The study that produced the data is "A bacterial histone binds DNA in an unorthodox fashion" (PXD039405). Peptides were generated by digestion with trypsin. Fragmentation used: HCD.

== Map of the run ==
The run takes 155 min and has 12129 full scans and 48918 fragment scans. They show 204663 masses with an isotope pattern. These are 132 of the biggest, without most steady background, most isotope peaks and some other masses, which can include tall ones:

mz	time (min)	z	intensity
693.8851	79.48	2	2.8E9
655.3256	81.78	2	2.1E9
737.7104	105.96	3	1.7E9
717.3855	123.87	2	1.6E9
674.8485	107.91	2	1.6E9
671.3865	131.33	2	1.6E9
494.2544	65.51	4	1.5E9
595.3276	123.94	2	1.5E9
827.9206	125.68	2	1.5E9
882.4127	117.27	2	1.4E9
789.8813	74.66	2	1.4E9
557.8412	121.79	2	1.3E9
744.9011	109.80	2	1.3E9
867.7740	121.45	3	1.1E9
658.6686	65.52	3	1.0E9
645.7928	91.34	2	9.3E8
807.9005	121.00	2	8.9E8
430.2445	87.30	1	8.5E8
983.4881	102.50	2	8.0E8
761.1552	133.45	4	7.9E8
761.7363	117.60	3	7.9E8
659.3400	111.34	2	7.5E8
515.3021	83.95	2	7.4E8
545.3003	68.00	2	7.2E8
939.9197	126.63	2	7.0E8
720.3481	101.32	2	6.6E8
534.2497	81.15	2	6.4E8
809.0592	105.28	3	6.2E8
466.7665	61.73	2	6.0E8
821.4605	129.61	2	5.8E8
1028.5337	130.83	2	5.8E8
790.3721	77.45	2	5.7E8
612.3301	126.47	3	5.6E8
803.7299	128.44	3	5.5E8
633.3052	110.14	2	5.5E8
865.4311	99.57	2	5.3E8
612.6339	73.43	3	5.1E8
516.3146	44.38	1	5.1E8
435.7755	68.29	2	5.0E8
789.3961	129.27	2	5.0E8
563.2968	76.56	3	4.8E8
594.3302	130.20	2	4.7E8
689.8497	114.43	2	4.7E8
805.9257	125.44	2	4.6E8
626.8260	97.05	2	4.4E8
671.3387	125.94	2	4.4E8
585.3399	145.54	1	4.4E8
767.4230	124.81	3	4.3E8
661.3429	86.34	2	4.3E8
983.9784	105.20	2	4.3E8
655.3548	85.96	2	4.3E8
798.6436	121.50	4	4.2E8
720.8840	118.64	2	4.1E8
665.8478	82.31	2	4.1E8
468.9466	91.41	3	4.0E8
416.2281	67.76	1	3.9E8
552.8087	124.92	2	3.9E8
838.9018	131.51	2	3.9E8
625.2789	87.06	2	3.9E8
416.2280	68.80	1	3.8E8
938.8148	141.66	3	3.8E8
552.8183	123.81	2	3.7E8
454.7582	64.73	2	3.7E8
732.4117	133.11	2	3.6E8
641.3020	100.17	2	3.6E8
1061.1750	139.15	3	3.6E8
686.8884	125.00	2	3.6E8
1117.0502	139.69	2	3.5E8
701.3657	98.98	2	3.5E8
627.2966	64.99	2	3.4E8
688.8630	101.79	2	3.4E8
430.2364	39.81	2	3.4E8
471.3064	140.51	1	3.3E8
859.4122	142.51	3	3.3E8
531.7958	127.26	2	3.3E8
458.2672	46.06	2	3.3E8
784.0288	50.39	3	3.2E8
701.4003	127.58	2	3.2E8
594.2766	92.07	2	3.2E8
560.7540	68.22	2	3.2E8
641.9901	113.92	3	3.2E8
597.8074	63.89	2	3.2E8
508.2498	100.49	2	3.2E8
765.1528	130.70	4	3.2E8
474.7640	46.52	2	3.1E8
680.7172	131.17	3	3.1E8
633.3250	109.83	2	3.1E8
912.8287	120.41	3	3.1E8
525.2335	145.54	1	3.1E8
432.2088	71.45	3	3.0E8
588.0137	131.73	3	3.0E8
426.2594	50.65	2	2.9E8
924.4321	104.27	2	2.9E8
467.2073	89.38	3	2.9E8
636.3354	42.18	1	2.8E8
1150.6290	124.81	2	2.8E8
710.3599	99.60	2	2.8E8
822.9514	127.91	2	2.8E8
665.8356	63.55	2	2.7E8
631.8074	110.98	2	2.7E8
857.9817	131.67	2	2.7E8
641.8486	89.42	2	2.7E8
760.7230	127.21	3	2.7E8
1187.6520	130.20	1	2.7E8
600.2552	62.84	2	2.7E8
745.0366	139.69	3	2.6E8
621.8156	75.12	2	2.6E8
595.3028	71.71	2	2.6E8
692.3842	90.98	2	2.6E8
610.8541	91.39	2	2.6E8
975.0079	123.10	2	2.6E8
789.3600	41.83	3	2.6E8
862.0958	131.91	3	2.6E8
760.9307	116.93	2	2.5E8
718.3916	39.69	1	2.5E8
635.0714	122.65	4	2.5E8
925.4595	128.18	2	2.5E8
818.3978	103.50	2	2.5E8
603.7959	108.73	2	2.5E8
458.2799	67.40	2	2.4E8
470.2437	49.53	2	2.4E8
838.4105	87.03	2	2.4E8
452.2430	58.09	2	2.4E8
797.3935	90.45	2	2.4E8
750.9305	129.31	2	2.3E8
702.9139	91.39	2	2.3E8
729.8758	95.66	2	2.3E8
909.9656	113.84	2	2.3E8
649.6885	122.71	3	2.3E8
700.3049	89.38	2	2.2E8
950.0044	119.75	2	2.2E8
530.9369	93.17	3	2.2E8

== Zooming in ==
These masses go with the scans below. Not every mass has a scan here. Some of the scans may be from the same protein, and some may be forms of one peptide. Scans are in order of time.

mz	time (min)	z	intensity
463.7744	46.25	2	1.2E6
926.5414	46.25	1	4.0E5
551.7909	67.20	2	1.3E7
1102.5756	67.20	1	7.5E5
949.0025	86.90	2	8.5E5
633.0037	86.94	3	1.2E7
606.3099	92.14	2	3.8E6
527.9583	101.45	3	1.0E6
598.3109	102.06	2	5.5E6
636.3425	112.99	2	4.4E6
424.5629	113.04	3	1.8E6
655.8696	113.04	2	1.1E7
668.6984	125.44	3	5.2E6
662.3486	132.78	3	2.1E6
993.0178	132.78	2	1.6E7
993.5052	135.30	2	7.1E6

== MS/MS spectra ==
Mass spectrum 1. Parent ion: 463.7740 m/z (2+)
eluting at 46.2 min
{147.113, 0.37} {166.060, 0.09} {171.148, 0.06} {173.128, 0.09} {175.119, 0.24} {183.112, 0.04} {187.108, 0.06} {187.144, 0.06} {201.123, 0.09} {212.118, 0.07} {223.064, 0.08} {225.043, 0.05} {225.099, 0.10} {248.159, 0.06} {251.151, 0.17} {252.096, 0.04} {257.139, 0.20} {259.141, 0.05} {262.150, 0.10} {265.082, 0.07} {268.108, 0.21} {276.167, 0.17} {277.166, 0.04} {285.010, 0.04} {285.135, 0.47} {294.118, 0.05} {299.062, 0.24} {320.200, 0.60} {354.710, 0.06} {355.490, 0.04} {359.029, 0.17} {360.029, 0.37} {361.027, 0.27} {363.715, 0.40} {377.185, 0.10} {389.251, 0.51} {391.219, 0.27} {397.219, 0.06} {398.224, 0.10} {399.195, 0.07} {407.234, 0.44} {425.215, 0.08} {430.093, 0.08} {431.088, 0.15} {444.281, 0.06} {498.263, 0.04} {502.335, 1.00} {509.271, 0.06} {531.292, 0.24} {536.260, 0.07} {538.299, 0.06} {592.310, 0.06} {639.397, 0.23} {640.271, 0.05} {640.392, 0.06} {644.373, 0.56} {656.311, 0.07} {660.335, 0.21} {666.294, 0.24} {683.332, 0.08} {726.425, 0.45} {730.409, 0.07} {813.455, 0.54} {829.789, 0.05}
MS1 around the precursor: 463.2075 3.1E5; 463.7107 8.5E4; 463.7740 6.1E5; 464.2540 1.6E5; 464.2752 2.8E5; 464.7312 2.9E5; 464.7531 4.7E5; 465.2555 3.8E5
Sequence: LSSHLITR, 99%
Peak annotations: 175.119 (y1); 276.167 (y2); 389.251 (y3); 502.335 (y4); 639.397 (y5); 320.200 (y5 2+); 726.425 (y6); 363.715 (y6 2+); 813.455 (y7); 407.234 (y7 2+); 201.123 (b2); 425.215 (b4); 538.299 (b5); 259.141 (y2-NH3); 354.710 (y6-H2O 2+); 398.224 (y7-H2O 2+); 183.112 (b2-H2O); 173.128 (a2); 397.219 (a4); 225.099 (internal SH); 251.151 (internal HL)

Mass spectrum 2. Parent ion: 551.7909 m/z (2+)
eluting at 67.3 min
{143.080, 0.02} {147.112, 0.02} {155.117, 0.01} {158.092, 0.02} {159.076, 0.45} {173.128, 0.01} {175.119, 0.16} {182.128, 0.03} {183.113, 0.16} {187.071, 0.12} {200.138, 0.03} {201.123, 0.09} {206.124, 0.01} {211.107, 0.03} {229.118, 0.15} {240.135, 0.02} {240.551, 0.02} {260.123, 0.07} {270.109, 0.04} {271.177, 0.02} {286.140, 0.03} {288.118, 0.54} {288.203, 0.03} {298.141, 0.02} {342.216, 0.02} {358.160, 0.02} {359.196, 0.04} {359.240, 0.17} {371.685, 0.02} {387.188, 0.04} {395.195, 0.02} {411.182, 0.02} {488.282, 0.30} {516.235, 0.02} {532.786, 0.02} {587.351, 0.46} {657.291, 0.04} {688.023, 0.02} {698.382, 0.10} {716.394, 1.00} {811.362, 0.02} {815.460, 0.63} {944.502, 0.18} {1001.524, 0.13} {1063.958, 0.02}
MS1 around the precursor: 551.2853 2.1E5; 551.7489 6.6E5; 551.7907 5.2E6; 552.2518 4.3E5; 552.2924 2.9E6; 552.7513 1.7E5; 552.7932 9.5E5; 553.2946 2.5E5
Sequence: TGEVEVEAIR, 99%
Peak annotations: 175.119 (y1); 288.203 (y2); 359.240 (y3); 488.282 (y4); 587.351 (y5); 716.394 (y6); 815.460 (y7); 944.502 (y8); 1001.524 (y9); 159.076 (b2); 288.118 (b3); 387.188 (b4); 516.235 (b5); 158.092 (y1-NH3); 271.177 (y2-NH3); 342.216 (y3-NH3); 698.382 (y6-H2O); 270.109 (b3-H2O); 260.123 (a3); 187.071 (internal GE); 201.123 (internal EV-CO); 211.107 (internal EV-H2O); 229.118 (internal EV); 286.140 (internal GEV); 358.160 (internal EVE)

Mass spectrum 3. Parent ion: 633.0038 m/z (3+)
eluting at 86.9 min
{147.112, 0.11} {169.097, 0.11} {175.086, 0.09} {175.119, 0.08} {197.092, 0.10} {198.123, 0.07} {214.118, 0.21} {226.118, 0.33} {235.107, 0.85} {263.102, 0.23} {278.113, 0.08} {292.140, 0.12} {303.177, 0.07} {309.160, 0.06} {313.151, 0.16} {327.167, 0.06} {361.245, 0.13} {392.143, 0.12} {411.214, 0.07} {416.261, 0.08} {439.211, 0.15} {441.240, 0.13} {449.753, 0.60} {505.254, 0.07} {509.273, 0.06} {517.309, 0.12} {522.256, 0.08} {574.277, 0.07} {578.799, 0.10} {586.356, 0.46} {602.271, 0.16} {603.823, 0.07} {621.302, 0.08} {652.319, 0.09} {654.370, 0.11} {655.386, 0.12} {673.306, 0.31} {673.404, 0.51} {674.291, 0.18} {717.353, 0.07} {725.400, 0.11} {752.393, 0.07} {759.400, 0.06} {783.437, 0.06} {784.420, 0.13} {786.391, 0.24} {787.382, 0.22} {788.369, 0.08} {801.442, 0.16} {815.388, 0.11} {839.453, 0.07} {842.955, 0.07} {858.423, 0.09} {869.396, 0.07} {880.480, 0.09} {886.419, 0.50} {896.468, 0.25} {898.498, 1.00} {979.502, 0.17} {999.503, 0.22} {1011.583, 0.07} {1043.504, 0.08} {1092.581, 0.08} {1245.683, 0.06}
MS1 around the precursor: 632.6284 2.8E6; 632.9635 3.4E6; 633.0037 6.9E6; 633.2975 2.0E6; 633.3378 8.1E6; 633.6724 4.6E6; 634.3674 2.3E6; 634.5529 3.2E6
Sequence: VNPGHFYALPQSPQTLK, 99%
Peak annotations: 147.112 (y1); 361.245 (y3); 586.356 (y5); 801.442 (y7); 898.498 (y8); 449.753 (y8 2+); 1011.583 (y9); 1245.683 (y11); 214.118 (b2); 505.254 (b5); 652.319 (b6); 815.388 (b7); 886.419 (b8); 999.503 (b9); 783.437 (y7-H2O); 784.420 (y7-NH3); 880.480 (y8-H2O); 441.240 (y8-NH3 2+); 197.092 (b2-NH3); 869.396 (b8-NH3); 787.382 (a7); 858.423 (a8); 198.123 (internal PQ-CO); 226.118 (internal PQ); 235.107 (internal YA); 292.140 (internal PGH); 313.151 (internal PQS); 327.167 (internal PQT); 439.211 (internal PGHF); 602.271 (internal PGHFY); 673.306 (internal PGHFYA)

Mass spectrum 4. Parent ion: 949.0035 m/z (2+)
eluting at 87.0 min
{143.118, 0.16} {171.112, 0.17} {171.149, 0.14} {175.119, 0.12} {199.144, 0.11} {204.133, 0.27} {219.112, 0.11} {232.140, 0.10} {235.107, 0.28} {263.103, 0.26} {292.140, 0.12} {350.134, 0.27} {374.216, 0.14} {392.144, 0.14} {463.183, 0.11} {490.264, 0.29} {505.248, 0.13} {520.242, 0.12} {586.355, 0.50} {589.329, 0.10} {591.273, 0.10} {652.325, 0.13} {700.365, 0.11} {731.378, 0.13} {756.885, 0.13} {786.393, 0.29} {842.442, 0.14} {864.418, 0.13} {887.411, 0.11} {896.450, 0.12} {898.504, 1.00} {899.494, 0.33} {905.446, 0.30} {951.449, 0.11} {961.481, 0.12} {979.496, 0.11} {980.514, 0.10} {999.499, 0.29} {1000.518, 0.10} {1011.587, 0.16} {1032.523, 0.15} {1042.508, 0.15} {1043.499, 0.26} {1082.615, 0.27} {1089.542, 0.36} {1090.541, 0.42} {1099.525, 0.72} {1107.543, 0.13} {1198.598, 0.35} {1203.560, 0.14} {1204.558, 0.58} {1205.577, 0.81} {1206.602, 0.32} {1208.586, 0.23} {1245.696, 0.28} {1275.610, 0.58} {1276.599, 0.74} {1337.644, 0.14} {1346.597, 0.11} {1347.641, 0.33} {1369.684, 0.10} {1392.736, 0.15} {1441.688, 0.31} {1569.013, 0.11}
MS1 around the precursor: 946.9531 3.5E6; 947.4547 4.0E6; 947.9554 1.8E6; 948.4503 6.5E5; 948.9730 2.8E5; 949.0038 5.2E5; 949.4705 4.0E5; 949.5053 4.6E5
Same neutral mass as scan 3, in a different charge state and at about the same time. Shared peaks include that scan's b5, b6, b9, y5, y8, y9 and y11.
Sequence: VNPGHFYALPQSPQTLK, 90%
Peak annotations: 586.355 (y5); 898.504 (y8); 1011.587 (y9); 1082.615 (y10); 1245.696 (y11); 1392.736 (y12); 842.442 (y15 2+); 505.248 (b5); 652.325 (b6); 999.499 (b9); 756.885 (y13-NH3 2+); 1206.602 (b11-H2O); 292.140 (internal PGH)
Probable co-eluting peptide: AVVDAGWVGHGMQVGQTGK (2+), giving 171.112 (b2); 204.133 (y2); 490.264 (y5); 589.329 (y6); 905.446 (y9); 1042.508 (y10); 1099.525 (y11); 1198.598 (y12); 1441.688 (y14)

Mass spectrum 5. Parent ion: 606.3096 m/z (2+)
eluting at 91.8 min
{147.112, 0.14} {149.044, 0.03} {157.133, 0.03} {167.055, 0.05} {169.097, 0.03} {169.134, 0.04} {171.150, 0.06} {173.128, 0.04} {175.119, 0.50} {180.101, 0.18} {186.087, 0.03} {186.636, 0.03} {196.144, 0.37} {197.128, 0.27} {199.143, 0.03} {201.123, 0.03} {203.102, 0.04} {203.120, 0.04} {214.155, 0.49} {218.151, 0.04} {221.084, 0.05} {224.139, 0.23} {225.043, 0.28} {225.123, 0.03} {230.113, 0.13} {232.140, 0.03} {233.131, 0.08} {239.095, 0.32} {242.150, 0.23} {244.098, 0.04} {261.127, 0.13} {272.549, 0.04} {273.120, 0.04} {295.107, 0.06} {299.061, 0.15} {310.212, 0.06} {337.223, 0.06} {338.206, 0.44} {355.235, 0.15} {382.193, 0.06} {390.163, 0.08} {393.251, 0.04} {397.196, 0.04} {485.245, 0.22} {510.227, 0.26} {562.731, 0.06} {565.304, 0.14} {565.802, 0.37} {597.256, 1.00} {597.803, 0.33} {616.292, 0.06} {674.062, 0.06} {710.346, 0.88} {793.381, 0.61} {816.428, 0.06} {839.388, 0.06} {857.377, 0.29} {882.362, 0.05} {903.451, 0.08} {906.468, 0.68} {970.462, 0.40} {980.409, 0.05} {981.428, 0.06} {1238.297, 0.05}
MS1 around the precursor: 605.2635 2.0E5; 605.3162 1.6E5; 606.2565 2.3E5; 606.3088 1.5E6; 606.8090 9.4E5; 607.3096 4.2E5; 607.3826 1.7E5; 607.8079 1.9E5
Sequence: QLLM[Oxidation]ISGYDR, 99%
Peak annotations: 175.119 (y1); 510.227 (y4); 597.256 (y5); 710.346 (y6); 857.377 (y7); 970.462 (y8); 242.150 (b2); 355.235 (b3); 273.120 (y2-NH3); 793.381 (y7-CH4SO); 839.388 (y7-H2O); 906.468 (y8-CH4SO); 224.139 (b2-H2O); 225.123 (b2-NH3); 337.223 (b3-H2O); 338.206 (b3-NH3); 485.245 (b4-NH3); 214.155 (a2); 597.803 (prec-NH3 2+); 173.128 (internal IS-CO); 201.123 (internal IS); 233.131 (internal LM[Oxidation]-CO); 261.127 (internal LM[Oxidation])

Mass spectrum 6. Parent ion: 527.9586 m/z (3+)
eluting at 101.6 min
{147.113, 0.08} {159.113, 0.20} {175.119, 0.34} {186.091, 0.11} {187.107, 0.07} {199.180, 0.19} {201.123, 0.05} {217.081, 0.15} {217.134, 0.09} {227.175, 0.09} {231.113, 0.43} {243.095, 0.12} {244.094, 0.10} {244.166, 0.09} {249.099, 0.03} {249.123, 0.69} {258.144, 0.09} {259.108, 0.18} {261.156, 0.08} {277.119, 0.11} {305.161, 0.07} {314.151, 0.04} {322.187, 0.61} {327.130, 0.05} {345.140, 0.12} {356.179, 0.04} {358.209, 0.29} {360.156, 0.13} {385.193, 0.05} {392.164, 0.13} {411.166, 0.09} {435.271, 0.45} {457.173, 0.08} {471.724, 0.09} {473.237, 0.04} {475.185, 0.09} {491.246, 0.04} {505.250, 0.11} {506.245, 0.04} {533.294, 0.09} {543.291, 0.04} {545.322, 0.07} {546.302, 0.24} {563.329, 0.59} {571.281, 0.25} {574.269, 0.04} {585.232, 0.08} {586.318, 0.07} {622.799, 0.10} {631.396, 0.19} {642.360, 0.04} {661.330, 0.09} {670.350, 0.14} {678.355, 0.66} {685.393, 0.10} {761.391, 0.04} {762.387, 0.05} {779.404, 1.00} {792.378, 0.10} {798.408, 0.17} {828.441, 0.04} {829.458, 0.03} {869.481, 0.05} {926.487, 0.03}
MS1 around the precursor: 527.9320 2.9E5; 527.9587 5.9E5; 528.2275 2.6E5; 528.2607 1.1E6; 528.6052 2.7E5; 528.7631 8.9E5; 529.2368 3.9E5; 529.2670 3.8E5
Sequence: DREGIVQVVLDPNK, 90%
Peak annotations: 147.113 (y1); 261.156 (y2); 358.209 (y3); 473.237 (y4); 586.318 (y5); 685.393 (y6); 571.281 (b5); 670.350 (b6); 798.408 (b7); 543.291 (a5); 642.360 (a6)
Probable co-eluting peptide: EFTDQIFR (2+), giving 175.119 (y1); 277.119 (b2); 322.187 (y2); 435.271 (y3); 563.329 (y4); 678.355 (y5); 779.404 (y6)

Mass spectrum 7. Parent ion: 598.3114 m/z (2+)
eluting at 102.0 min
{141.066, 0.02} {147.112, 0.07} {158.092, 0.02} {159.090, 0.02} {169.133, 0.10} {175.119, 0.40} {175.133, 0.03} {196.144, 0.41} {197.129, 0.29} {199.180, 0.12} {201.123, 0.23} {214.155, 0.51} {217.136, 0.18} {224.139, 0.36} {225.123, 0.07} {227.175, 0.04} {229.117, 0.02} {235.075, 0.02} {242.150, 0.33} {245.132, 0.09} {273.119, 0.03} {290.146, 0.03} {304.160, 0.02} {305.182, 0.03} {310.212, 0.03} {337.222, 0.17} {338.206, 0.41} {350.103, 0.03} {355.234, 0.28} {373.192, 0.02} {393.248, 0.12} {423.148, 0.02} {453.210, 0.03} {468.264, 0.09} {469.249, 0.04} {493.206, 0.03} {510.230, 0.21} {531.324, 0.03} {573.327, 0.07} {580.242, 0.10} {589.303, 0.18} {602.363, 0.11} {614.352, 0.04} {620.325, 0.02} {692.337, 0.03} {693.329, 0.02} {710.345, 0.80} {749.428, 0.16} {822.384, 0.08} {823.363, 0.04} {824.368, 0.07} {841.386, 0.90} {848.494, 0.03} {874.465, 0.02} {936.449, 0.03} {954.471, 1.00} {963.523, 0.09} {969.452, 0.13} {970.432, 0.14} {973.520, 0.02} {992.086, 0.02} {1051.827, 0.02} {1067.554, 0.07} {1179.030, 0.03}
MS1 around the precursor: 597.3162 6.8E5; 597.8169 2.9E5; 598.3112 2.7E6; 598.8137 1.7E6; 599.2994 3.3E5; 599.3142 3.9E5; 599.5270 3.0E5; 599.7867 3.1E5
Against scan 5, the neutral mass is about 16.00 Da lighter. Shared peaks include scan 5's b2, b3, y1, y4 and y6. Moved by the same mass: that scan's y7 to 841.386, y8 to 954.471.
Sequence: QLLMISGYDR, 99%
Peak annotations: 175.119 (y1); 290.146 (y2); 453.210 (y3); 510.230 (y4); 710.345 (y6); 841.386 (y7); 954.471 (y8); 1067.554 (y9); 242.150 (b2); 355.234 (b3); 158.092 (y1-NH3); 273.119 (y2-NH3); 493.206 (y4-NH3); 692.337 (y6-H2O); 224.139 (b2-H2O); 225.123 (b2-NH3); 337.222 (b3-H2O); 338.206 (b3-NH3); 468.264 (b4-H2O); 469.249 (b4-NH3); 214.155 (a2); 589.303 (prec-H2O 2+); 199.180 (internal LL-CO); 201.123 (internal IS); 217.136 (internal LM-CO); 227.175 (internal LL); 245.132 (internal LM); 423.148 (internal SGYD)

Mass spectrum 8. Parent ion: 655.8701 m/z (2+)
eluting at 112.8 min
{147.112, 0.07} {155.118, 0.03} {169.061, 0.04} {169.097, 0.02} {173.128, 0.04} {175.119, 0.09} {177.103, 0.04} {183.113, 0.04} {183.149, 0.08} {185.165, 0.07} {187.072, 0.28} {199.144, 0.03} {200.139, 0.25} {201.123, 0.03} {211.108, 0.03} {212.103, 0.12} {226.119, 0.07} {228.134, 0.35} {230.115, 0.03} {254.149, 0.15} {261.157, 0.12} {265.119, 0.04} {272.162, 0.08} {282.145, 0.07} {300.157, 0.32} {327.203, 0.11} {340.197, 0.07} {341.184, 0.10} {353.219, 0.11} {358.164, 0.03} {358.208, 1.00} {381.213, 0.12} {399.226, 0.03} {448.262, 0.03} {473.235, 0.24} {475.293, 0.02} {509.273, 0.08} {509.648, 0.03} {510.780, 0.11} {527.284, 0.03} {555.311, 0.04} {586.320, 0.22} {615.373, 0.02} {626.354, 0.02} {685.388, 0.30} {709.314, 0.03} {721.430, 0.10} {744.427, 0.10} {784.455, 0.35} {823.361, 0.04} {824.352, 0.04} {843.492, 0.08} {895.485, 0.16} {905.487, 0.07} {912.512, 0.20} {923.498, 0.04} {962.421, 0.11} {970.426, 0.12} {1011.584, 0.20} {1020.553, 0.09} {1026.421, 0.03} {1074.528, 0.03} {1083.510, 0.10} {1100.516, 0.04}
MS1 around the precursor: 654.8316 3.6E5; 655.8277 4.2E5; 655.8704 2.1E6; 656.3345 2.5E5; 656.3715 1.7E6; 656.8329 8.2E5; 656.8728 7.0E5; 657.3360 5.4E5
Compared with scan 6, the neutral mass is about 271.13 Da lighter. Shared peaks include that scan's y1, y2, y3, y4, y5 and y6. Shifted by that mass: scan 6's b5 to 300.157 (b3 here), b6 to 399.226 (b4 here), b7 to 527.284 (b5 here).
Sequence: EGIVQVVLDPNK, 99%
Peak annotations: 147.112 (y1); 261.157 (y2); 358.208 (y3); 473.235 (y4); 586.320 (y5); 685.388 (y6); 784.455 (y7); 912.512 (y8); 1011.584 (y9); 187.072 (b2); 300.157 (b3); 399.226 (b4); 527.284 (b5); 626.354 (b6); 340.197 (y3-H2O); 341.184 (y3-NH3); 895.485 (y8-NH3); 169.061 (b2-H2O); 282.145 (b3-H2O); 381.213 (b4-H2O); 509.273 (b5-H2O); 272.162 (a3); 199.144 (internal VV); 200.139 (internal VQ-CO); 212.103 (internal PN); 228.134 (internal VQ); 327.203 (internal VQV)

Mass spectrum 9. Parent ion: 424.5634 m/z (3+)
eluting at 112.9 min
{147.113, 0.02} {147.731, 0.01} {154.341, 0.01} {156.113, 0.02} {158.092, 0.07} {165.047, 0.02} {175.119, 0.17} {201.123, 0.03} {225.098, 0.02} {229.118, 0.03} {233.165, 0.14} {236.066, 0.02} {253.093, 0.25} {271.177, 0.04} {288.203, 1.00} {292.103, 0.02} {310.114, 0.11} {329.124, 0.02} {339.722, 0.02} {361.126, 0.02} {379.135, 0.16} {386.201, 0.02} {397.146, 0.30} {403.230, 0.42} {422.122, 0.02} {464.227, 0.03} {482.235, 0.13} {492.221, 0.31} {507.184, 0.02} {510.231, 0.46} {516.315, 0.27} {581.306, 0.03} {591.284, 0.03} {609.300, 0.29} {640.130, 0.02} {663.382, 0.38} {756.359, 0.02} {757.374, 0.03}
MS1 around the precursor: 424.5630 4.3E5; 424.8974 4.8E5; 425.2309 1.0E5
Sequence: DHGSLVFIDLR, 99%
Peak annotations: 175.119 (y1); 288.203 (y2); 403.230 (y3); 516.315 (y4); 663.382 (y5); 253.093 (b2); 310.114 (b3); 397.146 (b4); 510.231 (b5); 609.300 (b6); 158.092 (y1-NH3); 271.177 (y2-NH3); 386.201 (y3-NH3); 292.103 (b3-H2O); 379.135 (b4-H2O); 492.221 (b5-H2O); 591.284 (b6-H2O); 225.098 (a2); 482.235 (a5); 581.306 (a6); 201.123 (internal SL); 229.118 (internal ID)

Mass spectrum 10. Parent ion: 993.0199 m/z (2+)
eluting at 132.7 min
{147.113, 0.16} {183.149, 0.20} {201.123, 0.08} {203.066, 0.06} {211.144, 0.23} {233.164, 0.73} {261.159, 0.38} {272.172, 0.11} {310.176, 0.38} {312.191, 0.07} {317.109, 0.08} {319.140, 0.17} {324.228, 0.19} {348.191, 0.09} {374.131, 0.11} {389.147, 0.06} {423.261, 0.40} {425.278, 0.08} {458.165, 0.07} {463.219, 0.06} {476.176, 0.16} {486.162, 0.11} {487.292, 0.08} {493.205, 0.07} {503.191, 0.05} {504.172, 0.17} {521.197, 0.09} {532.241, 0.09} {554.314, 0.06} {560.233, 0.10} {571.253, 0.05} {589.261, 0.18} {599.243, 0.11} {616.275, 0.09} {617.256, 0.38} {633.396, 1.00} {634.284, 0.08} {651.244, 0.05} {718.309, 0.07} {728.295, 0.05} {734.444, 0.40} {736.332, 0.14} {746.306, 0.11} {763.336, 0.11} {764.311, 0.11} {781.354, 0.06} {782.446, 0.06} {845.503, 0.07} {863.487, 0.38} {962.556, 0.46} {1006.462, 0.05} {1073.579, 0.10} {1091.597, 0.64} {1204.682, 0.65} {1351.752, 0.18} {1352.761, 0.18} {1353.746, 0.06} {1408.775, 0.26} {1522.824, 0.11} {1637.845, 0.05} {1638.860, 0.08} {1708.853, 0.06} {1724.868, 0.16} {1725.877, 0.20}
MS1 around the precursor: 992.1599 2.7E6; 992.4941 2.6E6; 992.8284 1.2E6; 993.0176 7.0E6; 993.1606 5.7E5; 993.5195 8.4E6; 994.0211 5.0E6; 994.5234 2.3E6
Sequence: FLSDNGFLEVETPILYK, 99%
Peak annotations: 147.113 (y1); 310.176 (y2); 423.261 (y3); 633.396 (y5); 734.444 (y6); 863.487 (y7); 962.556 (y8); 1091.597 (y9); 1204.682 (y10); 1351.752 (y11); 1408.775 (y12); 1522.824 (y13); 1637.845 (y14); 1724.868 (y15); 261.159 (b2); 348.191 (b3); 463.219 (b4); 634.284 (b6); 781.354 (b7); 1073.579 (y9-H2O); 560.233 (b5-NH3); 616.275 (b6-H2O); 617.256 (b6-NH3); 763.336 (b7-H2O); 1006.462 (b9-NH3); 233.164 (a2); 183.149 (internal PI-CO); 201.123 (internal LS); 203.066 (internal SD); 211.144 (internal PI); 312.191 (internal TPI); 317.109 (internal SDN); 319.140 (internal NGF); 324.228 (internal PIL); 374.131 (internal SDNG); 425.278 (internal TPIL); 487.292 (internal PILY); 1352.761 (y11 isotope); 1638.860 (y14 isotope); 1725.877 (y15 isotope)

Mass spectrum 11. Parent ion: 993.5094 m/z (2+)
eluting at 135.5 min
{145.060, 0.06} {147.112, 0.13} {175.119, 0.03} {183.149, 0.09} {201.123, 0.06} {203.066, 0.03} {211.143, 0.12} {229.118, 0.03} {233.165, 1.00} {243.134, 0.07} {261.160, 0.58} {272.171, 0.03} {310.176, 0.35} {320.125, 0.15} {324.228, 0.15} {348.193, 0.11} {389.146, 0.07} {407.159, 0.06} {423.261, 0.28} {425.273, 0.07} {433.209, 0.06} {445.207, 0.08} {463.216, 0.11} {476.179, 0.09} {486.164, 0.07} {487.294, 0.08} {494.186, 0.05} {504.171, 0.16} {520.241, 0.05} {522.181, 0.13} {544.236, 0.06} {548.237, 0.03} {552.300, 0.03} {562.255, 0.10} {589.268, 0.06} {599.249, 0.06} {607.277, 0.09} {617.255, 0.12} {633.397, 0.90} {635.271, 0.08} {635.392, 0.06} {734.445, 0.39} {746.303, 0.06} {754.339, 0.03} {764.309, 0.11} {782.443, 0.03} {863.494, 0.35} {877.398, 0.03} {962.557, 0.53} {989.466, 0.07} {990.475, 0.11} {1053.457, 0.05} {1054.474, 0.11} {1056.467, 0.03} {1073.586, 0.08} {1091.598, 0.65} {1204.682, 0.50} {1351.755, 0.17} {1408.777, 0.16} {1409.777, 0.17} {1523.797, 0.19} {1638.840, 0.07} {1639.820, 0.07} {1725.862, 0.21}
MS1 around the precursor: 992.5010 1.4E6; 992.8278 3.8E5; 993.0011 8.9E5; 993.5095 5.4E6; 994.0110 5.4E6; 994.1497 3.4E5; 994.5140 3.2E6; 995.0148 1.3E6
Relative to scan 10, this peptide measures about 0.98 Da heavier. The peaks in common include scan 10's y5, y6, y7, y8, y9, y10, y11 and y12. Moved by the same mass: that scan's b6 to 635.271, y13 to 1523.797, y14 to 1638.840, y15 to 1725.862.
Sequence: FLSDN[Deamidated]GFLEVETPILYK, 98%
Peak annotations: 147.112 (y1); 310.176 (y2); 423.261 (y3); 633.397 (y5); 734.445 (y6); 863.494 (y7); 962.557 (y8); 1091.598 (y9); 1204.682 (y10); 1351.755 (y11); 1408.777 (y12); 1523.797 (y13); 1638.840 (y14); 1725.862 (y15); 261.160 (b2); 348.193 (b3); 463.216 (b4); 635.271 (b6); 1073.586 (y9-H2O); 445.207 (b4-H2O); 617.255 (b6-H2O); 877.398 (b8-H2O); 233.165 (a2); 607.277 (a6); 183.149 (internal PI-CO); 201.123 (internal LS); 203.066 (internal SD); 211.143 (internal PI); 229.118 (internal EV); 243.134 (internal LE); 320.125 (internal N[Deamidated]GF); 324.228 (internal PIL); 425.273 (internal TPIL); 433.209 (internal N[Deamidated]GFL); 487.294 (internal PILY); 1409.777 (y12 isotope)

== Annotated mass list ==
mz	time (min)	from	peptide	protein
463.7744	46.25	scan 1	LSSHLITR	aspS
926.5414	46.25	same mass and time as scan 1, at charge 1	LSSHLITR	aspS
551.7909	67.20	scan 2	TGEVEVEAIR	aspS
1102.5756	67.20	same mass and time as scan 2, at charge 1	TGEVEVEAIR	aspS
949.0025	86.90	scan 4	VNPGHFYALPQSPQTLK	aspS
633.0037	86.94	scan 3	VNPGHFYALPQSPQTLK	aspS
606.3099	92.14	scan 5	QLLM[Oxidation]ISGYDR	aspS
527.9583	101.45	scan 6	DREGIVQVVLDPNK	aspS
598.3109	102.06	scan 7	QLLMISGYDR	aspS
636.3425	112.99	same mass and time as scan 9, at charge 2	DHGSLVFIDLR	aspS
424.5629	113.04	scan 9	DHGSLVFIDLR	aspS
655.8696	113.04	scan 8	EGIVQVVLDPNK	aspS
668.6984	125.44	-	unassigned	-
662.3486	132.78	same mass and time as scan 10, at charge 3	FLSDNGFLEVETPILYK	aspS
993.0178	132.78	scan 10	FLSDNGFLEVETPILYK	aspS
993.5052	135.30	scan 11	FLSDN[Deamidated]GFLEVETPILYK	aspS

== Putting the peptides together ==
- Scans 1, 2, 3, 4, 5, 6, 7, 8, 9, 10 and 11: 8 peptides of Aspartate--tRNA(Asp/Asn) ligase (aspS, Q6MI59). These scans cover residues 74-98, 133-142, 179-186, 196-212 and 227-253 of its 642 residues.